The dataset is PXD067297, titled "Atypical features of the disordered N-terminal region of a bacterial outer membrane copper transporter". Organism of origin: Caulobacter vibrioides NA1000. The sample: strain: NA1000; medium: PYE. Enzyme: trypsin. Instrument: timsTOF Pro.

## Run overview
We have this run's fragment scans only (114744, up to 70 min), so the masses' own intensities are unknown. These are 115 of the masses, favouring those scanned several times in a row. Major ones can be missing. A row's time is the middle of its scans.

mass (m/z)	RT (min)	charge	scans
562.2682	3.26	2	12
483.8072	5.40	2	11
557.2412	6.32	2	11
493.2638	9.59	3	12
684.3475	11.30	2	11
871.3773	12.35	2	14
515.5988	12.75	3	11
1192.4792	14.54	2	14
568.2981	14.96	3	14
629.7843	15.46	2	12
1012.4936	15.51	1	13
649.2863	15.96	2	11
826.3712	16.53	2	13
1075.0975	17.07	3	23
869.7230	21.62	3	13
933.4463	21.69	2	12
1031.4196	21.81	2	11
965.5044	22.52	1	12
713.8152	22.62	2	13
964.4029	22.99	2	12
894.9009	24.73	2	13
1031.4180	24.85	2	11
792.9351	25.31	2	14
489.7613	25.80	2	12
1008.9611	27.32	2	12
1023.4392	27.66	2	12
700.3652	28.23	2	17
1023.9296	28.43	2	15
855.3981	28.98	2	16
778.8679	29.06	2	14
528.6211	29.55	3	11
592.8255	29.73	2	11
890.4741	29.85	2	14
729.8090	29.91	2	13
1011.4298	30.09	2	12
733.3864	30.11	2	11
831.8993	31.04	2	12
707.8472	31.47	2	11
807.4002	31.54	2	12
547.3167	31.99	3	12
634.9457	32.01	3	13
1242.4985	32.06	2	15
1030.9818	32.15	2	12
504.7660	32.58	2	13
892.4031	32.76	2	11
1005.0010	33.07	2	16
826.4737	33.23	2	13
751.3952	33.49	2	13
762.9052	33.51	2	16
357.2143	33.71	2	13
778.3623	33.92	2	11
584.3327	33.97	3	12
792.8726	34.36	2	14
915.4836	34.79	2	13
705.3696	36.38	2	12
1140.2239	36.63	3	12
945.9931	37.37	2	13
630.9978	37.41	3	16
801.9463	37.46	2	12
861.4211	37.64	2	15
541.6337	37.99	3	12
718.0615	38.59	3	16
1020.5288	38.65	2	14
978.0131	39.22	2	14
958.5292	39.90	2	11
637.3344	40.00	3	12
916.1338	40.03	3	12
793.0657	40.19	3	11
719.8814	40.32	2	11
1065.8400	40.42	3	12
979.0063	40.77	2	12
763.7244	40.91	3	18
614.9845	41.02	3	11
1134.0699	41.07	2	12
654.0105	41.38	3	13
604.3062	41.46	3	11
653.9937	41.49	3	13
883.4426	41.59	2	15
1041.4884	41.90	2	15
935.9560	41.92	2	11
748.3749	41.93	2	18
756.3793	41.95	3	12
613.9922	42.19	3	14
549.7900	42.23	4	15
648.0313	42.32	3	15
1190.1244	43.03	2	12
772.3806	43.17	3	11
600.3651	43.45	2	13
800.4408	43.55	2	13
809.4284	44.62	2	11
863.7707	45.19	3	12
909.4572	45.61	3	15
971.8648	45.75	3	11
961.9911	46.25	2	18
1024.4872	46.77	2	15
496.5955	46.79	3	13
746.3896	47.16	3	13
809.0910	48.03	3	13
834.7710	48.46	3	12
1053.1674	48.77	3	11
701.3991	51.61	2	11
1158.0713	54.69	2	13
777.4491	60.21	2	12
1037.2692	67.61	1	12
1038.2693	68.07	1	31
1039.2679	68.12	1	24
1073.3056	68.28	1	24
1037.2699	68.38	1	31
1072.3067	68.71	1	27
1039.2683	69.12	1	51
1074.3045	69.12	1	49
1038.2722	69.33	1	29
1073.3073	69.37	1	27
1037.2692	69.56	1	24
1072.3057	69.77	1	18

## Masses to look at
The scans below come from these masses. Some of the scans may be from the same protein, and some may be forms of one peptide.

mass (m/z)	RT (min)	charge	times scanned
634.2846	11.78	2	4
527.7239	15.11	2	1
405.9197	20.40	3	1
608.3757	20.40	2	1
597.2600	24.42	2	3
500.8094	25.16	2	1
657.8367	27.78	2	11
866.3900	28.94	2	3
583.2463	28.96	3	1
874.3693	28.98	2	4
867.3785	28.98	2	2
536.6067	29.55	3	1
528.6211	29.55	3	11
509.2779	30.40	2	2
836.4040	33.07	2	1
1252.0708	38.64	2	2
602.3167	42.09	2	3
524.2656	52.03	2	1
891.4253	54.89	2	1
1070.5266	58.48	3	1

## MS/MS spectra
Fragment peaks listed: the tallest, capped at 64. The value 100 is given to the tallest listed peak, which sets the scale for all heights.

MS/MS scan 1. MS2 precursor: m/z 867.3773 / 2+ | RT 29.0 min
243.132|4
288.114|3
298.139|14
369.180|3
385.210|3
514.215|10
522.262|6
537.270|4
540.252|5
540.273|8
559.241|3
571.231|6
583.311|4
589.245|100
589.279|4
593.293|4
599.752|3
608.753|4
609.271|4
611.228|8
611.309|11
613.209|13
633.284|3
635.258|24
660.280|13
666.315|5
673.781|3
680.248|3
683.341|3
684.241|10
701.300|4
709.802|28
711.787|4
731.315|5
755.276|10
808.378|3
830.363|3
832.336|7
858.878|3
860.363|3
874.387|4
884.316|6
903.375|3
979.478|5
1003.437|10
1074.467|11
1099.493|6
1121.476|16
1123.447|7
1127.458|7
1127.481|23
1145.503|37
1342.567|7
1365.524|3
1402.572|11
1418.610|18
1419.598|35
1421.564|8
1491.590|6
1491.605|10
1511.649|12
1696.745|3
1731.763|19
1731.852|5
Leading candidate: ELAPEAPAAEAAPESAEG with an aluminium ion in place of three protons (+23.958 Da) (unlocalised) (prob. 40%); else something else (prob. 60%)
Source protein: Small ribosomal subunit protein uS2 (rpsB, B8GWS3), if the peptide is right
Assigned peaks:
589.245: y6
1145.503: b12
1127.481: b12-H2O
298.139: internal-APE
660.280: y7
1511.649: b16-H2O
1074.467: b11
611.309: b6
1402.572: y15-H2O
1003.437: b10
514.215: internal-PESAE
1491.605: y16
540.273: b5
1123.447: y12
522.262: b5-H2O
571.231: y6-H2O
884.316: y9
731.315: y8
243.132: b2
593.293: b6-H2O
583.311: a6
858.878: prec-NH3^2

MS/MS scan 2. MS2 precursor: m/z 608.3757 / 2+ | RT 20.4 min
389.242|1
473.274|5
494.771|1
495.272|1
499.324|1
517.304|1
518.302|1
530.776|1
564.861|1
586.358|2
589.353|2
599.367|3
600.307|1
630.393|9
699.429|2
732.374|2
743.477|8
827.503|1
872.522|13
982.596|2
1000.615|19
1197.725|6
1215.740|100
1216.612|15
Leading candidate: SKKELLQLTR (prob. 99%)
Source protein: Small ribosomal subunit protein uS2 (rpsB, B8GWS3)
Assigned peaks:
1215.740: prec
1000.615: y8
872.522: y7
630.393: y5
743.477: y6
473.274: b4
599.367: prec-H2O^2
699.429: b6
586.358: b5
982.596: y8-H2O
564.861: y9^2
499.324: internal-KKEL
827.503: b7
517.304: y4

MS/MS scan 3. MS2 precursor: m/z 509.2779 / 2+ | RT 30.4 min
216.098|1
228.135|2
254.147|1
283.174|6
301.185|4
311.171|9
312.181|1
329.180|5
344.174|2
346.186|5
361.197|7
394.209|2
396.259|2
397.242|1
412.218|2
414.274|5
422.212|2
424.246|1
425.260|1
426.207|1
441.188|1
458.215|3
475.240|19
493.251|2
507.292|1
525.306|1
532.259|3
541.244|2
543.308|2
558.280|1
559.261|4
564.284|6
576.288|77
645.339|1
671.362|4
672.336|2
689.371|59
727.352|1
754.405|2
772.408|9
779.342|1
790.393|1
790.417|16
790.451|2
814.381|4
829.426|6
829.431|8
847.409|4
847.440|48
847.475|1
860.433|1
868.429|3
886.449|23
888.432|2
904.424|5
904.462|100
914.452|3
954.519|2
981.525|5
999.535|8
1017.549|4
Leading candidate: LGGTLTNWR (prob. 99%)
Source protein: Small ribosomal subunit protein uS2 (rpsB, B8GWS3)
Assigned peaks:
904.462: y8
576.288: y4
689.371: y5
847.440: y7
886.449: y8-H2O
475.240: y3
790.417: y6
311.171: b4-H2O
772.408: y6-H2O
829.431: y7-H2O
361.197: y2
329.180: b4
301.185: a4
1017.549: prec
559.261: y4-NH3
671.362: y5-H2O
458.215: y3-NH3
228.135: b3
543.308: b6
344.174: y2-NH3
216.098: internal-TN
558.280: y4-H2O
525.306: b6-H2O

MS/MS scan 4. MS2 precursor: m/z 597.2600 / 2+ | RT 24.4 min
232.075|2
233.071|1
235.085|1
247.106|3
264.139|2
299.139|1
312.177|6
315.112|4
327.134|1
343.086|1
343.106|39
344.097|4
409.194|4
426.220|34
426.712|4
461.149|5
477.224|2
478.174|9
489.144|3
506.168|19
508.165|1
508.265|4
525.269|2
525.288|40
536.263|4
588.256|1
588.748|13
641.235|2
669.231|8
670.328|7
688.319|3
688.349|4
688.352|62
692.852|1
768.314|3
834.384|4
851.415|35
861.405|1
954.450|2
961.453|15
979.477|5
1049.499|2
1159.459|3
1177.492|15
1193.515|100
Leading candidate: C(pyrocam)AQYYVNHR (prob. 75%); else something else (prob. 25%)
Source protein: Small ribosomal subunit protein uS2 (rpsB, B8GWS3), if the peptide is right
Assigned peaks:
1193.515: prec
688.352: y5
525.288: y4
343.106: b3
851.415: y6
426.220: y3
506.168: b4
588.748: prec-NH3^2
478.174: a4
669.231: b5
312.177: y2
979.477: y7
315.112: a3
834.384: y6-NH3
508.265: y4-NH3
409.194: y3-NH3
489.144: b4-NH3
641.235: a5
327.134: internal-YY
299.139: internal-YY-CO
588.256: prec-H2O^2

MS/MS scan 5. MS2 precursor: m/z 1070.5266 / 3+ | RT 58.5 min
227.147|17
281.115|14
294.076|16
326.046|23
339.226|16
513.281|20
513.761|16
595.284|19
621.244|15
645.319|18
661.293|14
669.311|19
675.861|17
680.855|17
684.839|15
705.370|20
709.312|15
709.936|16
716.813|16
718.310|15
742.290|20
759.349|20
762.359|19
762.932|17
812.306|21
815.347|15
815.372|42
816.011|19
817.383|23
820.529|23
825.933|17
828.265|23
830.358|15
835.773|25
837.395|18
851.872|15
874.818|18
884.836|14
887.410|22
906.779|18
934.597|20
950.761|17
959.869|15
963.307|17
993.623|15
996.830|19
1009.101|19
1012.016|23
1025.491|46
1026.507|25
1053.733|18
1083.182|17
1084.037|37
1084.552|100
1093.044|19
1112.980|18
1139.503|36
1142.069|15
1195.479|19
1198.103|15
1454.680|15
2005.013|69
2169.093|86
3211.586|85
Leading candidate: LNIPVVAILDTNC(cam)DPDGITYPIPGNDDAAR (prob. 60%); else something else (prob. 40%)
Source protein: Small ribosomal subunit protein uS2 (rpsB, B8GWS3), if the peptide is right
Assigned peaks:
2005.013: b19-NH3
1025.491: y10
815.372: y8
820.529: b8
645.319: y12^2
718.310: y7
661.293: y6

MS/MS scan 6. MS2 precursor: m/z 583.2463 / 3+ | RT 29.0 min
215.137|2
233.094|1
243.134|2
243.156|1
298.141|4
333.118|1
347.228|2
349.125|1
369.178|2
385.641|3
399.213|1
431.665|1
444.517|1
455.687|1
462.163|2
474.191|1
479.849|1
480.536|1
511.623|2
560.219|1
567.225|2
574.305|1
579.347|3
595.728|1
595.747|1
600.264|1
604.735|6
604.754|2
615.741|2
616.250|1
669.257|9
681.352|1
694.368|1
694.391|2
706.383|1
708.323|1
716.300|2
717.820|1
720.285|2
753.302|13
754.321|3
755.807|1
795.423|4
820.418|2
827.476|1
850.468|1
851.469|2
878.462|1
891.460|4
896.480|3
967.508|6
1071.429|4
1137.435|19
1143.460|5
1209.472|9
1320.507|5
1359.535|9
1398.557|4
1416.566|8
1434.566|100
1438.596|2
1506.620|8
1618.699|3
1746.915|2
Leading candidate: unassigned

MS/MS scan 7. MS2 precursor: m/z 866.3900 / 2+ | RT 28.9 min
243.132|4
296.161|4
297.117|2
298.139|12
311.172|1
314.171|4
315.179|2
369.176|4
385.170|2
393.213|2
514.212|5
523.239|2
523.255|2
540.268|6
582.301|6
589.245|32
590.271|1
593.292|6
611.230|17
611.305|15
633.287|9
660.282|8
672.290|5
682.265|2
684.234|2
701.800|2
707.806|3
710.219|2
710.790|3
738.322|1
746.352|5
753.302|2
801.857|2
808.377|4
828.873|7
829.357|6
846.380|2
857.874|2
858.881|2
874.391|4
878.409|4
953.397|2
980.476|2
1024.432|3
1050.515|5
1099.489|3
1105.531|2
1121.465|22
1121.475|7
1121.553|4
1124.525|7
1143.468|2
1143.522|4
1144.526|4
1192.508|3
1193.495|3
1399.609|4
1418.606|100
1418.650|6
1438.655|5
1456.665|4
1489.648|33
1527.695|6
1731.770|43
Leading candidate: ELAPEAPAAEAAPESAEG with a sodium ion in place of a proton (+21.982 Da) (unlocalised) (prob. 90%)
Source protein: Small ribosomal subunit protein uS2 (rpsB, B8GWS3)
Assigned peaks:
1418.606: y15
1731.770: prec
1489.648: y16
611.230: y6
611.305: b6
298.139: internal-APE
1121.475: y12
593.292: b6-H2O
1527.695: b16
540.268: b5
1438.655: b15-H2O
1050.515: b11
1456.665: b15
1121.553: b12
243.132: b2
296.161: b3-H2O
369.176: internal-APEA
314.171: b3
1024.432: y11
1192.508: y13
393.213: b4-H2O
753.302: y8
682.265: y7
953.397: y10
857.874: prec-NH3^2
311.172: internal-APAA

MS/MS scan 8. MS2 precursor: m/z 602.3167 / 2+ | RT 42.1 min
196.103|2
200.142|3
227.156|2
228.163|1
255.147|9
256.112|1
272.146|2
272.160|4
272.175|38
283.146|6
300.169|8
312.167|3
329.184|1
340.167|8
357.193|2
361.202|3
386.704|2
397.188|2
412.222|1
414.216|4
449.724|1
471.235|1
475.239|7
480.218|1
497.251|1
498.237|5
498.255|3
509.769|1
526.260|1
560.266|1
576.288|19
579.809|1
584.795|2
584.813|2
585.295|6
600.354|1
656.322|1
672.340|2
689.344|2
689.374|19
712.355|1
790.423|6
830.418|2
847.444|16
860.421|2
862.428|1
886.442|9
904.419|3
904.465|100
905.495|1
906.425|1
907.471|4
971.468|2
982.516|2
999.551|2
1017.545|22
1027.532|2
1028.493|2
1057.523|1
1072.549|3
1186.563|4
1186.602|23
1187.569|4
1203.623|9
Relative to scan 3, this peptide measures about 186.08 Da heavier. Shared peaks include scan 3's y2, y3, y4, y5, y6, y7 and y8. Shifted by that mass: that scan's b3 to 414.216 (b4 here).
Leading candidate: WLGGTLTNWR (prob. 99%)
Source protein: Small ribosomal subunit protein uS2 (rpsB, B8GWS3)
Assigned peaks:
904.465: y8
272.175: a2
1017.545: y9
576.288: y4
689.374: y5
847.444: y7
886.442: y8-H2O
1203.623: prec
300.169: b2
475.239: y3
790.423: y6
414.216: b4
272.160: internal-GTL
361.202: y2
357.193: b3
672.340: y5-NH3
830.418: y7-NH3
386.704: y6-H2O^2
999.551: y9-H2O
497.251: b5-H2O
329.184: internal-LTN

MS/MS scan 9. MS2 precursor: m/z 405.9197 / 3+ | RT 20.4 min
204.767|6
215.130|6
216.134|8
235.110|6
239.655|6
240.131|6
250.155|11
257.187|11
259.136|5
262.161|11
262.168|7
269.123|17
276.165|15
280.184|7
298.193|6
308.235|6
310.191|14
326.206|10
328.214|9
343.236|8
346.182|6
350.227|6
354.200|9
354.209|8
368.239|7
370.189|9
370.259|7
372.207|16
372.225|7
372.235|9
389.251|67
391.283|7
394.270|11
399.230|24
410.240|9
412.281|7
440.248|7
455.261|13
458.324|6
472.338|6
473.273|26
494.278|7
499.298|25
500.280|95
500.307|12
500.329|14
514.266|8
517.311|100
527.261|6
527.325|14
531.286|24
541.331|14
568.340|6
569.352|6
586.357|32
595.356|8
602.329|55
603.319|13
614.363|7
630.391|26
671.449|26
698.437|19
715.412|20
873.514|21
The same neutral mass as scan 2, at another charge and at about the same time. Recurring here: that scan's b4, b5, y4 and y5.
Leading candidate: SKKELLQLTR (prob. 99%)
Source protein: Small ribosomal subunit protein uS2 (rpsB, B8GWS3)
Assigned peaks:
517.311: y4
500.280: y4-NH3
389.251: y3
586.357: b5
473.273: b4
630.391: y5
499.298: y4-H2O
276.165: y2
455.261: b4-H2O
250.155: y4-H2O^2
216.134: b2
372.225: y3-NH3
350.227: b6^2
568.340: b5-H2O
259.136: y2-NH3

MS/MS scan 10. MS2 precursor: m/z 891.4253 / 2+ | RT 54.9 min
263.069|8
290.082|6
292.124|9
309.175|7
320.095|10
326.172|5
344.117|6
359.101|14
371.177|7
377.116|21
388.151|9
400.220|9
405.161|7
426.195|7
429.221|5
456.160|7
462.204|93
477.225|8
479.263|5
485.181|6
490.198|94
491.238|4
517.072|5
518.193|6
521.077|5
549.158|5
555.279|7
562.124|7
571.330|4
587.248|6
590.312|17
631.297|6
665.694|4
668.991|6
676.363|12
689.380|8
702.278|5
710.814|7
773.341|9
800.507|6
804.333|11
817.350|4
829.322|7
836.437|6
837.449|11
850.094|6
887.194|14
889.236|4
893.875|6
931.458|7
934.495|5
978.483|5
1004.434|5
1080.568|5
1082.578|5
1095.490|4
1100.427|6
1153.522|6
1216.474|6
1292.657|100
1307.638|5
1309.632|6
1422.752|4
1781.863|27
Leading candidate: DM(ox)GGIPDIMFVIDTNK (prob. 99%)
Source protein: Small ribosomal subunit protein uS2 (rpsB, B8GWS3)
Assigned peaks:
1292.657: y11
490.198: b5
462.204: a5
377.116: b4
590.312: y5
359.101: b4-H2O
320.095: b3
263.069: b2
689.380: y6
477.225: y4
426.195: b5-CH4SO
587.248: b6
836.437: y7
702.278: b7
1080.568: y9
326.172: internal-IPD

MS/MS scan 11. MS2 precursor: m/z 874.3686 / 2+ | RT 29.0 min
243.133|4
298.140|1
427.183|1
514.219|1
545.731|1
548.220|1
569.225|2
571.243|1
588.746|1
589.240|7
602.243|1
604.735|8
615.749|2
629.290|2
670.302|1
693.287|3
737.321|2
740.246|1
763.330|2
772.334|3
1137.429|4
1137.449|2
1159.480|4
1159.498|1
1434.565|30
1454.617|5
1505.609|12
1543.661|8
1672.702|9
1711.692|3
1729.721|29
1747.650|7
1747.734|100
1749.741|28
Leading candidate: ELAPEAPAAEAAPESAEG with a calcium ion in place of two protons (+37.947 Da) (unlocalised) (prob. 40%); else something else (prob. 60%)
Source protein: Small ribosomal subunit protein uS2 (rpsB, B8GWS3), if the peptide is right
Assigned peaks:
1747.734: prec
1434.565: y15
1505.609: y16
1672.702: b17
1543.661: b16
589.240: y6
1454.617: b15-H2O
243.133: b2
1137.429: y12
298.140: internal-APE
1159.498: b12
571.243: y6-H2O

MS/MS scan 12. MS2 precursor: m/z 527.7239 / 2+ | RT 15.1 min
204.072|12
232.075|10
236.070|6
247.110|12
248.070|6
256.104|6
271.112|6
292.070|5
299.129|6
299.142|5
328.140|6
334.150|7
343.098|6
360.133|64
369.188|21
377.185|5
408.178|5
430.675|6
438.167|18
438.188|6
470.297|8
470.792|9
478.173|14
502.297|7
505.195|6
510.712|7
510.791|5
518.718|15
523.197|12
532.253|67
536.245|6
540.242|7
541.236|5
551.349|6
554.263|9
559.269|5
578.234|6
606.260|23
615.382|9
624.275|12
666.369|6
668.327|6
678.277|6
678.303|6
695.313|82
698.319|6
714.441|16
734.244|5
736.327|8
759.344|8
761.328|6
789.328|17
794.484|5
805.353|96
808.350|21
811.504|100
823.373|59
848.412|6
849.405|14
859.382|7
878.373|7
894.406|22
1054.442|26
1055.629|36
Leading candidate: C(cam)AQYYVNH (prob. 99%)
Source protein: Small ribosomal subunit protein uS2 (rpsB, B8GWS3)
Assigned peaks:
695.313: y5
532.253: y4
360.133: b3
823.373: y6
1054.442: prec
894.406: y7
369.188: y3
518.718: prec-H2O^2
523.197: b4
232.075: b2
554.263: internal-QYYV
540.242: internal-YYVN
377.185: internal-YVN

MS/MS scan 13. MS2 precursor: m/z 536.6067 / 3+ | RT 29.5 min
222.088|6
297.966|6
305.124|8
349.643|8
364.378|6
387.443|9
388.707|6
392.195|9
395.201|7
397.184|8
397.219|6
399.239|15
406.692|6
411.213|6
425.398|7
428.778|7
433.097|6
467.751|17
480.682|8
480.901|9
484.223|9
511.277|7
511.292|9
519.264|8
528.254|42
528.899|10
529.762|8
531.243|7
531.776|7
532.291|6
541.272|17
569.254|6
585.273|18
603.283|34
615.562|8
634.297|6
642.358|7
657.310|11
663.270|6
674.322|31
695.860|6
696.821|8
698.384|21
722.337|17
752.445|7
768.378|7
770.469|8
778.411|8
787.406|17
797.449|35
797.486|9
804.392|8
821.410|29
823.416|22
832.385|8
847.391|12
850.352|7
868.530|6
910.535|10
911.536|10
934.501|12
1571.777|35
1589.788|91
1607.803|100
Leading candidate: LRELEGVLAGEGQGR with an aluminium ion in place of three protons (+23.958 Da) (unlocalised) (prob. 40%); else something else (prob. 60%)
Source protein: Small ribosomal subunit protein uS2 (rpsB, B8GWS3), if the peptide is right
Assigned peaks:
1607.803: prec
528.254: y5-H2O
603.283: y6
674.322: y7
821.410: b7
585.273: y6-H2O
722.337: b6
787.406: y8
467.751: b8^2
399.239: b3
934.501: b8
804.392: b7-NH3
531.776: b10^2
411.213: b7^2

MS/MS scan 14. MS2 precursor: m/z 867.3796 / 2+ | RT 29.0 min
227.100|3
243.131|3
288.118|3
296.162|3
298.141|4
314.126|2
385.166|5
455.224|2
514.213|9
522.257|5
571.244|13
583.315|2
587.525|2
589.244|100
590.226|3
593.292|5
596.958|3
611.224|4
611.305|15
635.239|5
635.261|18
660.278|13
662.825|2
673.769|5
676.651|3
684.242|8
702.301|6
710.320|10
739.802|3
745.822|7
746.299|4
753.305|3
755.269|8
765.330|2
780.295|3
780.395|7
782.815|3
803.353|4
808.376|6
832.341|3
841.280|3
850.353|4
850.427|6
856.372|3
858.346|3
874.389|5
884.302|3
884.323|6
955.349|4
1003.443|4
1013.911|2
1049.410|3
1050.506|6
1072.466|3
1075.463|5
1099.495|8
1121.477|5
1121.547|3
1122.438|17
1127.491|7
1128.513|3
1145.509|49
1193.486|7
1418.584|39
Leading candidate: ELAPEAPAAEAAPESAEG + an aluminium ion in place of three protons (+23.958 Da) (site open) (prob. 40%); else something else (prob. 60%)
Source protein: Small ribosomal subunit protein uS2 (rpsB, B8GWS3), if the peptide is right
Assigned peaks:
589.244: y6
1145.509: b12
635.261: b6
660.278: y7
571.244: y6-H2O
514.213: internal-PESAE
1099.495: y12
1127.491: b12-H2O
874.389: b9
298.141: internal-APE
1003.443: b10
803.353: b8
288.118: internal-ESA
243.131: b2
856.372: b9-H2O
296.162: b3-H2O

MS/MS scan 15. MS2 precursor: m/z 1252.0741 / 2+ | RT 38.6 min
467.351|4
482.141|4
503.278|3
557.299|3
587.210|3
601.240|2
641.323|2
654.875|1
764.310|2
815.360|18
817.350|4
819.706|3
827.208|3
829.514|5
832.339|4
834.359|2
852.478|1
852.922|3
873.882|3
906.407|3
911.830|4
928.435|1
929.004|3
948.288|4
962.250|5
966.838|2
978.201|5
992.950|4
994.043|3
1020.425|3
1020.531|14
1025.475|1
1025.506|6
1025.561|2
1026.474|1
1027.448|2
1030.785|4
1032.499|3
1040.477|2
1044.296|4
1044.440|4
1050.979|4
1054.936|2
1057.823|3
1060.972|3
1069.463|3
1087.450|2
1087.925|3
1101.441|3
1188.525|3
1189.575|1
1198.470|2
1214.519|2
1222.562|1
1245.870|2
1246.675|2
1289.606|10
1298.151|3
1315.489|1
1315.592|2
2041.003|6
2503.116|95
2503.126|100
Leading candidate: ILDTNC(cam)DPDGITYPIPGNDDAAR (prob. 90%)
Source protein: Small ribosomal subunit protein uS2 (rpsB, B8GWS3)
Assigned peaks:
2503.126: prec
815.360: y8
1289.606: y12
1025.506: y10
832.339: b7
1044.440: b9
1101.441: b10
557.299: b5
1214.519: b11
1315.592: b12
928.435: y9

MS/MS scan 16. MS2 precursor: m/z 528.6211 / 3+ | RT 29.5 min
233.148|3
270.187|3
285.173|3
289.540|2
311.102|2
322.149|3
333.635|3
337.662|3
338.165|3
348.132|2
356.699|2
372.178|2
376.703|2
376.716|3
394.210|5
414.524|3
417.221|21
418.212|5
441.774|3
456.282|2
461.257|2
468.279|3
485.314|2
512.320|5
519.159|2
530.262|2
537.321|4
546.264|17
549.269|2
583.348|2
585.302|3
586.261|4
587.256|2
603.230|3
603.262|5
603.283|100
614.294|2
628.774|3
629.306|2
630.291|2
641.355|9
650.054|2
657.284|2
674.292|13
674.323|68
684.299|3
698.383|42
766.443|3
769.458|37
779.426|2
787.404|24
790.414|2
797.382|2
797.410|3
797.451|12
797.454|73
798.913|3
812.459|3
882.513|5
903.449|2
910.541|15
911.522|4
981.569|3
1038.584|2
Leading candidate: LRELEGVLAGEGQGR (prob. 99%)
Source protein: Small ribosomal subunit protein uS2 (rpsB, B8GWS3)
Assigned peaks:
603.283: y6
674.323: y7
698.383: b6
769.458: a7
787.404: y8
417.221: y4
546.264: y5
910.541: b8
797.451: b7
641.355: b5
512.320: b4
394.210: y8^2
586.261: y6-NH3
981.569: b9
337.662: y7^2
372.178: internal-ELE
1038.584: b10
657.284: y7-NH3

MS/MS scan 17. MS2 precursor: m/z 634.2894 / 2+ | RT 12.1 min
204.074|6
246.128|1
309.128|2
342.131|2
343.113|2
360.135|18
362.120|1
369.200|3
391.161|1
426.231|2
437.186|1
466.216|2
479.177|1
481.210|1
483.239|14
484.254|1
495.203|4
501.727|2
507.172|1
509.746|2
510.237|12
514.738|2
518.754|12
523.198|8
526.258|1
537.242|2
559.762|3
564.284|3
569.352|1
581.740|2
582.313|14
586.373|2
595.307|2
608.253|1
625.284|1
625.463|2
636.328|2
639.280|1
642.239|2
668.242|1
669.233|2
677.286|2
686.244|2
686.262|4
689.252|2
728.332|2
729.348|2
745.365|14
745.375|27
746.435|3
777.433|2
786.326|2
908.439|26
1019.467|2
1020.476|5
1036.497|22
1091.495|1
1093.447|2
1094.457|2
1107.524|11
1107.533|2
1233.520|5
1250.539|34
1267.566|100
Compared with scan 12, the neutral mass is about 213.13 Da heavier. Recurring here: scan 12's b3 and b4. Shifted by that mass: that scan's y3 to 582.313 (y4 here), y4 to 745.375 (y5 here), y5 to 908.439 (y6 here), y6 to 1036.497 (y7 here), y7 to 1107.533 (y8 here).
Leading candidate: C(cam)AQYYVNH(cam)R (prob. 90%)
Source protein: Small ribosomal subunit protein uS2 (rpsB, B8GWS3)
Assigned peaks:
1267.566: prec
745.375: y5
908.439: y6
1036.497: y7
360.135: b3
483.239: y3
582.313: y4
510.237: y7-NH3^2
518.754: y7^2
523.198: b4
686.262: b5
495.203: a4
369.200: y2
466.216: y3-NH3
1107.533: y8
1019.467: y7-NH3
1094.457: b8 isotope
1093.447: b8
669.233: b5-NH3
625.284: prec-H2O^2

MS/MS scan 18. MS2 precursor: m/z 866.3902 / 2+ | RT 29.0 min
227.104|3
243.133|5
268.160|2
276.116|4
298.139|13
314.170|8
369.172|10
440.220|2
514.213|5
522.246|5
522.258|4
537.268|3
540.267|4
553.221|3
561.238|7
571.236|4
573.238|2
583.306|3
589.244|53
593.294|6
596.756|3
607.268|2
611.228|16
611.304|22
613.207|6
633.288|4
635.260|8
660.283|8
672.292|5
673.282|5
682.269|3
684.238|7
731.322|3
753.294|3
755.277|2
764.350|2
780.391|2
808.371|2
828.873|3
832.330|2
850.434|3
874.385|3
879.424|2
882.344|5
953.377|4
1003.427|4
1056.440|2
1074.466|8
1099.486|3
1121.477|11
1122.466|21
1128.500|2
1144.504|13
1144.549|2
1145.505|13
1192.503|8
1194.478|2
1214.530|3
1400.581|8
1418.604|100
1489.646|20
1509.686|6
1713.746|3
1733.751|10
The same precursor as scan 7 and at about the same time. A modification may sit on another residue here, which would move the fragments between the two sites. The peaks in common include that scan's b3, b5, b6, y10, y12, y13, y15 and y16.
Leading candidate: ELAPEAPAAEAAPESAEG and a sodium ion in place of a proton (+21.982 Da), position not fixed by the fragments (prob. 90%)
Source protein: Small ribosomal subunit protein uS2 (rpsB, B8GWS3)
Assigned peaks:
1418.604: y15
589.244: y6
611.304: b6
1489.646: y16
298.139: internal-APE
1121.477: y12
1192.503: y13
1400.581: y15-H2O
660.283: y7
314.170: b3
1509.686: b16-H2O
593.294: b6-H2O
243.133: b2
514.213: internal-PESAE
882.344: y9
953.377: y10
522.258: b5-H2O
571.236: y6-H2O
276.116: y3
540.267: b5
583.306: a6
731.322: y8
850.434: b9
537.268: internal-PEAPAA
227.104: internal-PE

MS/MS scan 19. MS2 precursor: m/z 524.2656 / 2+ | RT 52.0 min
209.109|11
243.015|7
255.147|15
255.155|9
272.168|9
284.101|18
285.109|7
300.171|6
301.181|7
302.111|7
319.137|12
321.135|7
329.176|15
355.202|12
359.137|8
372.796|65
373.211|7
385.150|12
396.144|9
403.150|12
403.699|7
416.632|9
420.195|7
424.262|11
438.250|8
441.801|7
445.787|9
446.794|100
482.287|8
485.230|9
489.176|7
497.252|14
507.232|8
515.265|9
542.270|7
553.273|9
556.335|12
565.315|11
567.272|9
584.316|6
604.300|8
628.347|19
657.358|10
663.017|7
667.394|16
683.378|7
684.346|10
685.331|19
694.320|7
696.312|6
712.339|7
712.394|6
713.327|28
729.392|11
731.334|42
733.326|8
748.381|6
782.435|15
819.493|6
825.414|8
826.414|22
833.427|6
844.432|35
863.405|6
Compared with scan 8, this peptide measures about 156.10 Da lighter. Recurring here: scan 8's b2. Moved by the same mass: scan 8's y3 to 319.137 (y2 here), y4 to 420.195 (y3 here).
Leading candidate: WLGGTLTNW (prob. 95%)
Source protein: Small ribosomal subunit protein uS2 (rpsB, B8GWS3)
Assigned peaks:
731.334: y7-NH3
844.432: y8-NH3
826.414: b8-NH3
628.347: b6
497.252: b5-H2O
319.137: y2
729.392: b7
515.265: b5
825.414: b8-H2O
420.195: y3
302.111: y2-NH3
373.211: internal-GTLT
300.171: b2

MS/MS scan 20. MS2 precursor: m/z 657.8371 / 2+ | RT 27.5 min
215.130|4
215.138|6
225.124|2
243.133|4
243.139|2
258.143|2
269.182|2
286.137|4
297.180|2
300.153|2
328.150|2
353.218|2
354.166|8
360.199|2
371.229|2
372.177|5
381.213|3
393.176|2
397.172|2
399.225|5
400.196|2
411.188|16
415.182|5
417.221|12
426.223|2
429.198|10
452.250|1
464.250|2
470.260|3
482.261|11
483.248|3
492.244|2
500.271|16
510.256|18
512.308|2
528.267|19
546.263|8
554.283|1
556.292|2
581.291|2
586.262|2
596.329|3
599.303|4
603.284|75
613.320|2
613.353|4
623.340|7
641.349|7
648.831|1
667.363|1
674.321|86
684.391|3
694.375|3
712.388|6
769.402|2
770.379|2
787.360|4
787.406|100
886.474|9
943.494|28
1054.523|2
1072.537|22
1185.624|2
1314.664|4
Relative to scan 16, the neutral mass is about 269.18 Da lighter. Recurring here: scan 16's y4, y5, y6, y7 and y8. Moved by the same mass: that scan's b4 to 243.133 (b2 here), b5 to 372.177 (b3 here), b6 to 429.198 (b4 here), b7 to 528.267 (b5 here), b8 to 641.349 (b6 here).
Leading candidate: ELEGVLAGEGQGR (prob. 99%)
Source protein: Small ribosomal subunit protein uS2 (rpsB, B8GWS3)
Assigned peaks:
787.406: y8
674.321: y7
603.284: y6
943.494: y10
1072.537: y11
528.267: b5
510.256: b5-H2O
411.188: b4-H2O
500.271: a5
417.221: y4
429.198: b4
886.474: y9
546.263: y5
354.166: b3-H2O
641.349: b6
623.340: b6-H2O
215.138: a2
712.388: b7
372.177: b3
399.225: internal-LEGV
613.353: a6
1314.664: prec
243.133: b2
286.137: internal-EGV
694.375: b7-H2O
684.391: a7
225.124: b2-H2O
1185.624: y12
769.402: b8
360.199: y3
770.379: y8-NH3
1054.523: y11-H2O
400.196: y4-NH3
300.153: internal-LEG
586.262: y6-NH3
648.831: prec-H2O^2

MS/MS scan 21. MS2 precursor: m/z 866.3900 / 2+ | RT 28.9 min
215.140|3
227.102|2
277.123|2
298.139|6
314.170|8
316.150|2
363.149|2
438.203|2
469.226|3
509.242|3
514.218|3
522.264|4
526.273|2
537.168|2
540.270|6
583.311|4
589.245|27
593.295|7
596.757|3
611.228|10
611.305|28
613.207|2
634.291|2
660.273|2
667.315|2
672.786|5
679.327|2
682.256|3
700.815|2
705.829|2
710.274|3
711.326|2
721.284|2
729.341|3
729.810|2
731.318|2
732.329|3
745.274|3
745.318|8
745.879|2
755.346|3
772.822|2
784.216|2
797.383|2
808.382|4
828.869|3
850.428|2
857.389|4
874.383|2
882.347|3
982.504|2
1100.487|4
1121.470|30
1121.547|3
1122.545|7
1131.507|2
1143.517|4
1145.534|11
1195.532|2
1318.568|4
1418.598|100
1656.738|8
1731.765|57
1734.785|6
The same precursor as scan 7 and at about the same time. A modification may sit on another residue here, which would move the fragments between the two sites. Recurring here: that scan's b3, b5, b6, y12 and y15.
Leading candidate: ELAPEAPAAEAAPESAEG with a sodium ion in place of a proton (+21.982 Da); the site is not settled (prob. 90%)
Source protein: Small ribosomal subunit protein uS2 (rpsB, B8GWS3)
Assigned peaks:
1418.598: y15
1731.765: prec
1121.470: y12
611.305: b6
589.245: y6
1656.738: b17
314.170: b3
593.295: b6-H2O
540.270: b5
298.139: internal-APE
583.311: a6
1143.517: b12
882.347: y9
215.140: a2
363.149: y4
731.318: y8
850.428: b9
227.102: internal-PE

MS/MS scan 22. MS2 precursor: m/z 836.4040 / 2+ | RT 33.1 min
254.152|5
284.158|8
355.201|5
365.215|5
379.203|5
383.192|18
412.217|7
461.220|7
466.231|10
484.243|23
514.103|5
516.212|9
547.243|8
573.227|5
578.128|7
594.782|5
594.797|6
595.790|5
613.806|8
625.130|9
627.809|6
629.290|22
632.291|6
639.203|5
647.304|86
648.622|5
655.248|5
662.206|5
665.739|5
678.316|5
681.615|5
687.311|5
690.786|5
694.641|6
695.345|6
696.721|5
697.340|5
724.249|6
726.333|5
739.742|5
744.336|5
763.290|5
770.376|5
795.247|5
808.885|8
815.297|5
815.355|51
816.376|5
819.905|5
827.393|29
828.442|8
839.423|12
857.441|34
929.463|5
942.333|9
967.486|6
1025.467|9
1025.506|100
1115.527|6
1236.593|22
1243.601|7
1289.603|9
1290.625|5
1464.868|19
Relative to scan 15, this peptide measures about 831.34 Da lighter. Recurring here: scan 15's y8, y10 and y12. Moved by the same mass: that scan's b12 to 484.243 (b5 here).
Leading candidate: PDGITYPIPGNDDAAR (prob. 90%)
Source protein: Small ribosomal subunit protein uS2 (rpsB, B8GWS3)
Assigned peaks:
1025.506: y10
647.304: b6
815.355: y8
857.441: b8
827.393: prec-H2O^2
484.243: b5
629.290: b6-H2O
383.192: b4
839.423: b8-H2O
466.231: b5-H2O
1289.603: y12
547.243: y5
726.333: b7-H2O
365.215: internal-PIPG
594.782: y11^2

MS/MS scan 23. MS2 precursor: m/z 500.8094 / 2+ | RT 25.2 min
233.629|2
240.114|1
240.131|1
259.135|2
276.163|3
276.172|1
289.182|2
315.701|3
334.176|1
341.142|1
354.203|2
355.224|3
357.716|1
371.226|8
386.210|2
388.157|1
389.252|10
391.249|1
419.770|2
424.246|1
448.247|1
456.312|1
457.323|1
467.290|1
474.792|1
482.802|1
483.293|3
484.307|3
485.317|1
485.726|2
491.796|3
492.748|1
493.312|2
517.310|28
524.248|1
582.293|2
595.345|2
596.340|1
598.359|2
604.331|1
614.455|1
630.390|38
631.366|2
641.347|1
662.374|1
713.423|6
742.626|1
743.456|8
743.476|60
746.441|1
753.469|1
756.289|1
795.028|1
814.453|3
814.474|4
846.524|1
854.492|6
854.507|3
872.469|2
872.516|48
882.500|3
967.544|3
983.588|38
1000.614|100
Compared with scan 2, the neutral mass is about 215.13 Da lighter. Recurring here: that scan's y4, y5, y6 and y7. Moved by the same mass: scan 2's b5 to 371.226 (b3 here), b6 to 484.307 (b4 here).
Leading candidate: KELLQLTR (prob. 99%)
Source protein: Small ribosomal subunit protein uS2 (rpsB, B8GWS3)
Assigned peaks:
1000.614: prec
743.476: y6
872.516: y7
630.390: y5
517.310: y4
389.252: y3
371.226: b3
484.307: b4
315.701: y5^2
276.163: y2
491.796: prec-H2O^2
854.507: y7-H2O
595.345: b5-NH3
354.203: b3-NH3
259.135: y2-NH3
467.290: b4-NH3
456.312: a4
240.131: b2-H2O

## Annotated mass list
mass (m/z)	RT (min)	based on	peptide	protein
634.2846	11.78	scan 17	C(cam)AQYYVNH(cam)R	rpsB
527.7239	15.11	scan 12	C(cam)AQYYVNH	rpsB
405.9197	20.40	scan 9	SKKELLQLTR	rpsB
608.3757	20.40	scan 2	SKKELLQLTR	rpsB
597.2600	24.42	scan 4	C(pyrocam)AQYYVNHR (uncertain)	rpsB, if the peptide is right
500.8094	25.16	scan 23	KELLQLTR	rpsB
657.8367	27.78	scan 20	ELEGVLAGEGQGR	rpsB
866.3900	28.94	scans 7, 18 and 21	ELAPEAPAAEAAPESAEG plus a sodium ion in place of a proton (+21.982 Da), site not determined	rpsB
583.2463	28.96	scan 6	no label	-
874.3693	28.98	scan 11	ELAPEAPAAEAAPESAEG plus a calcium ion in place of two protons (+37.947 Da), site not determined (only a guess)	rpsB, if the peptide is right
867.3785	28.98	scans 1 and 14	ELAPEAPAAEAAPESAEG with an aluminium ion in place of three protons (+23.958 Da); the site is not settled (only a guess)	rpsB, if the peptide is right
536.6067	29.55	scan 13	LRELEGVLAGEGQGR with an aluminium ion in place of three protons (+23.958 Da); the site is not settled (only a guess)	rpsB, if the peptide is right
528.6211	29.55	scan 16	LRELEGVLAGEGQGR	rpsB
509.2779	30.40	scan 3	LGGTLTNWR	rpsB
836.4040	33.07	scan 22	PDGITYPIPGNDDAAR	rpsB
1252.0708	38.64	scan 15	ILDTNC(cam)DPDGITYPIPGNDDAAR	rpsB
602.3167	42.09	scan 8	WLGGTLTNWR	rpsB
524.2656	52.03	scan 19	WLGGTLTNW	rpsB
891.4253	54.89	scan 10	DM(ox)GGIPDIMFVIDTNK	rpsB
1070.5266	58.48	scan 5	LNIPVVAILDTNC(cam)DPDGITYPIPGNDDAAR (uncertain)	rpsB, if the peptide is right

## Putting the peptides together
- Scans 2, 3, 7, 8, 9, 10, 12, 15, 16, 17, 18, 19, 20, 21, 22 and 23: 13 peptides of Small ribosomal subunit protein uS2 (rpsB, B8GWS3). These scans cover residues 89-107, 116-140, 154-169, 187-209 and 251-268 of its 268 residues. Scans 1, 4, 5, 11, 13 and 14 may belong here too.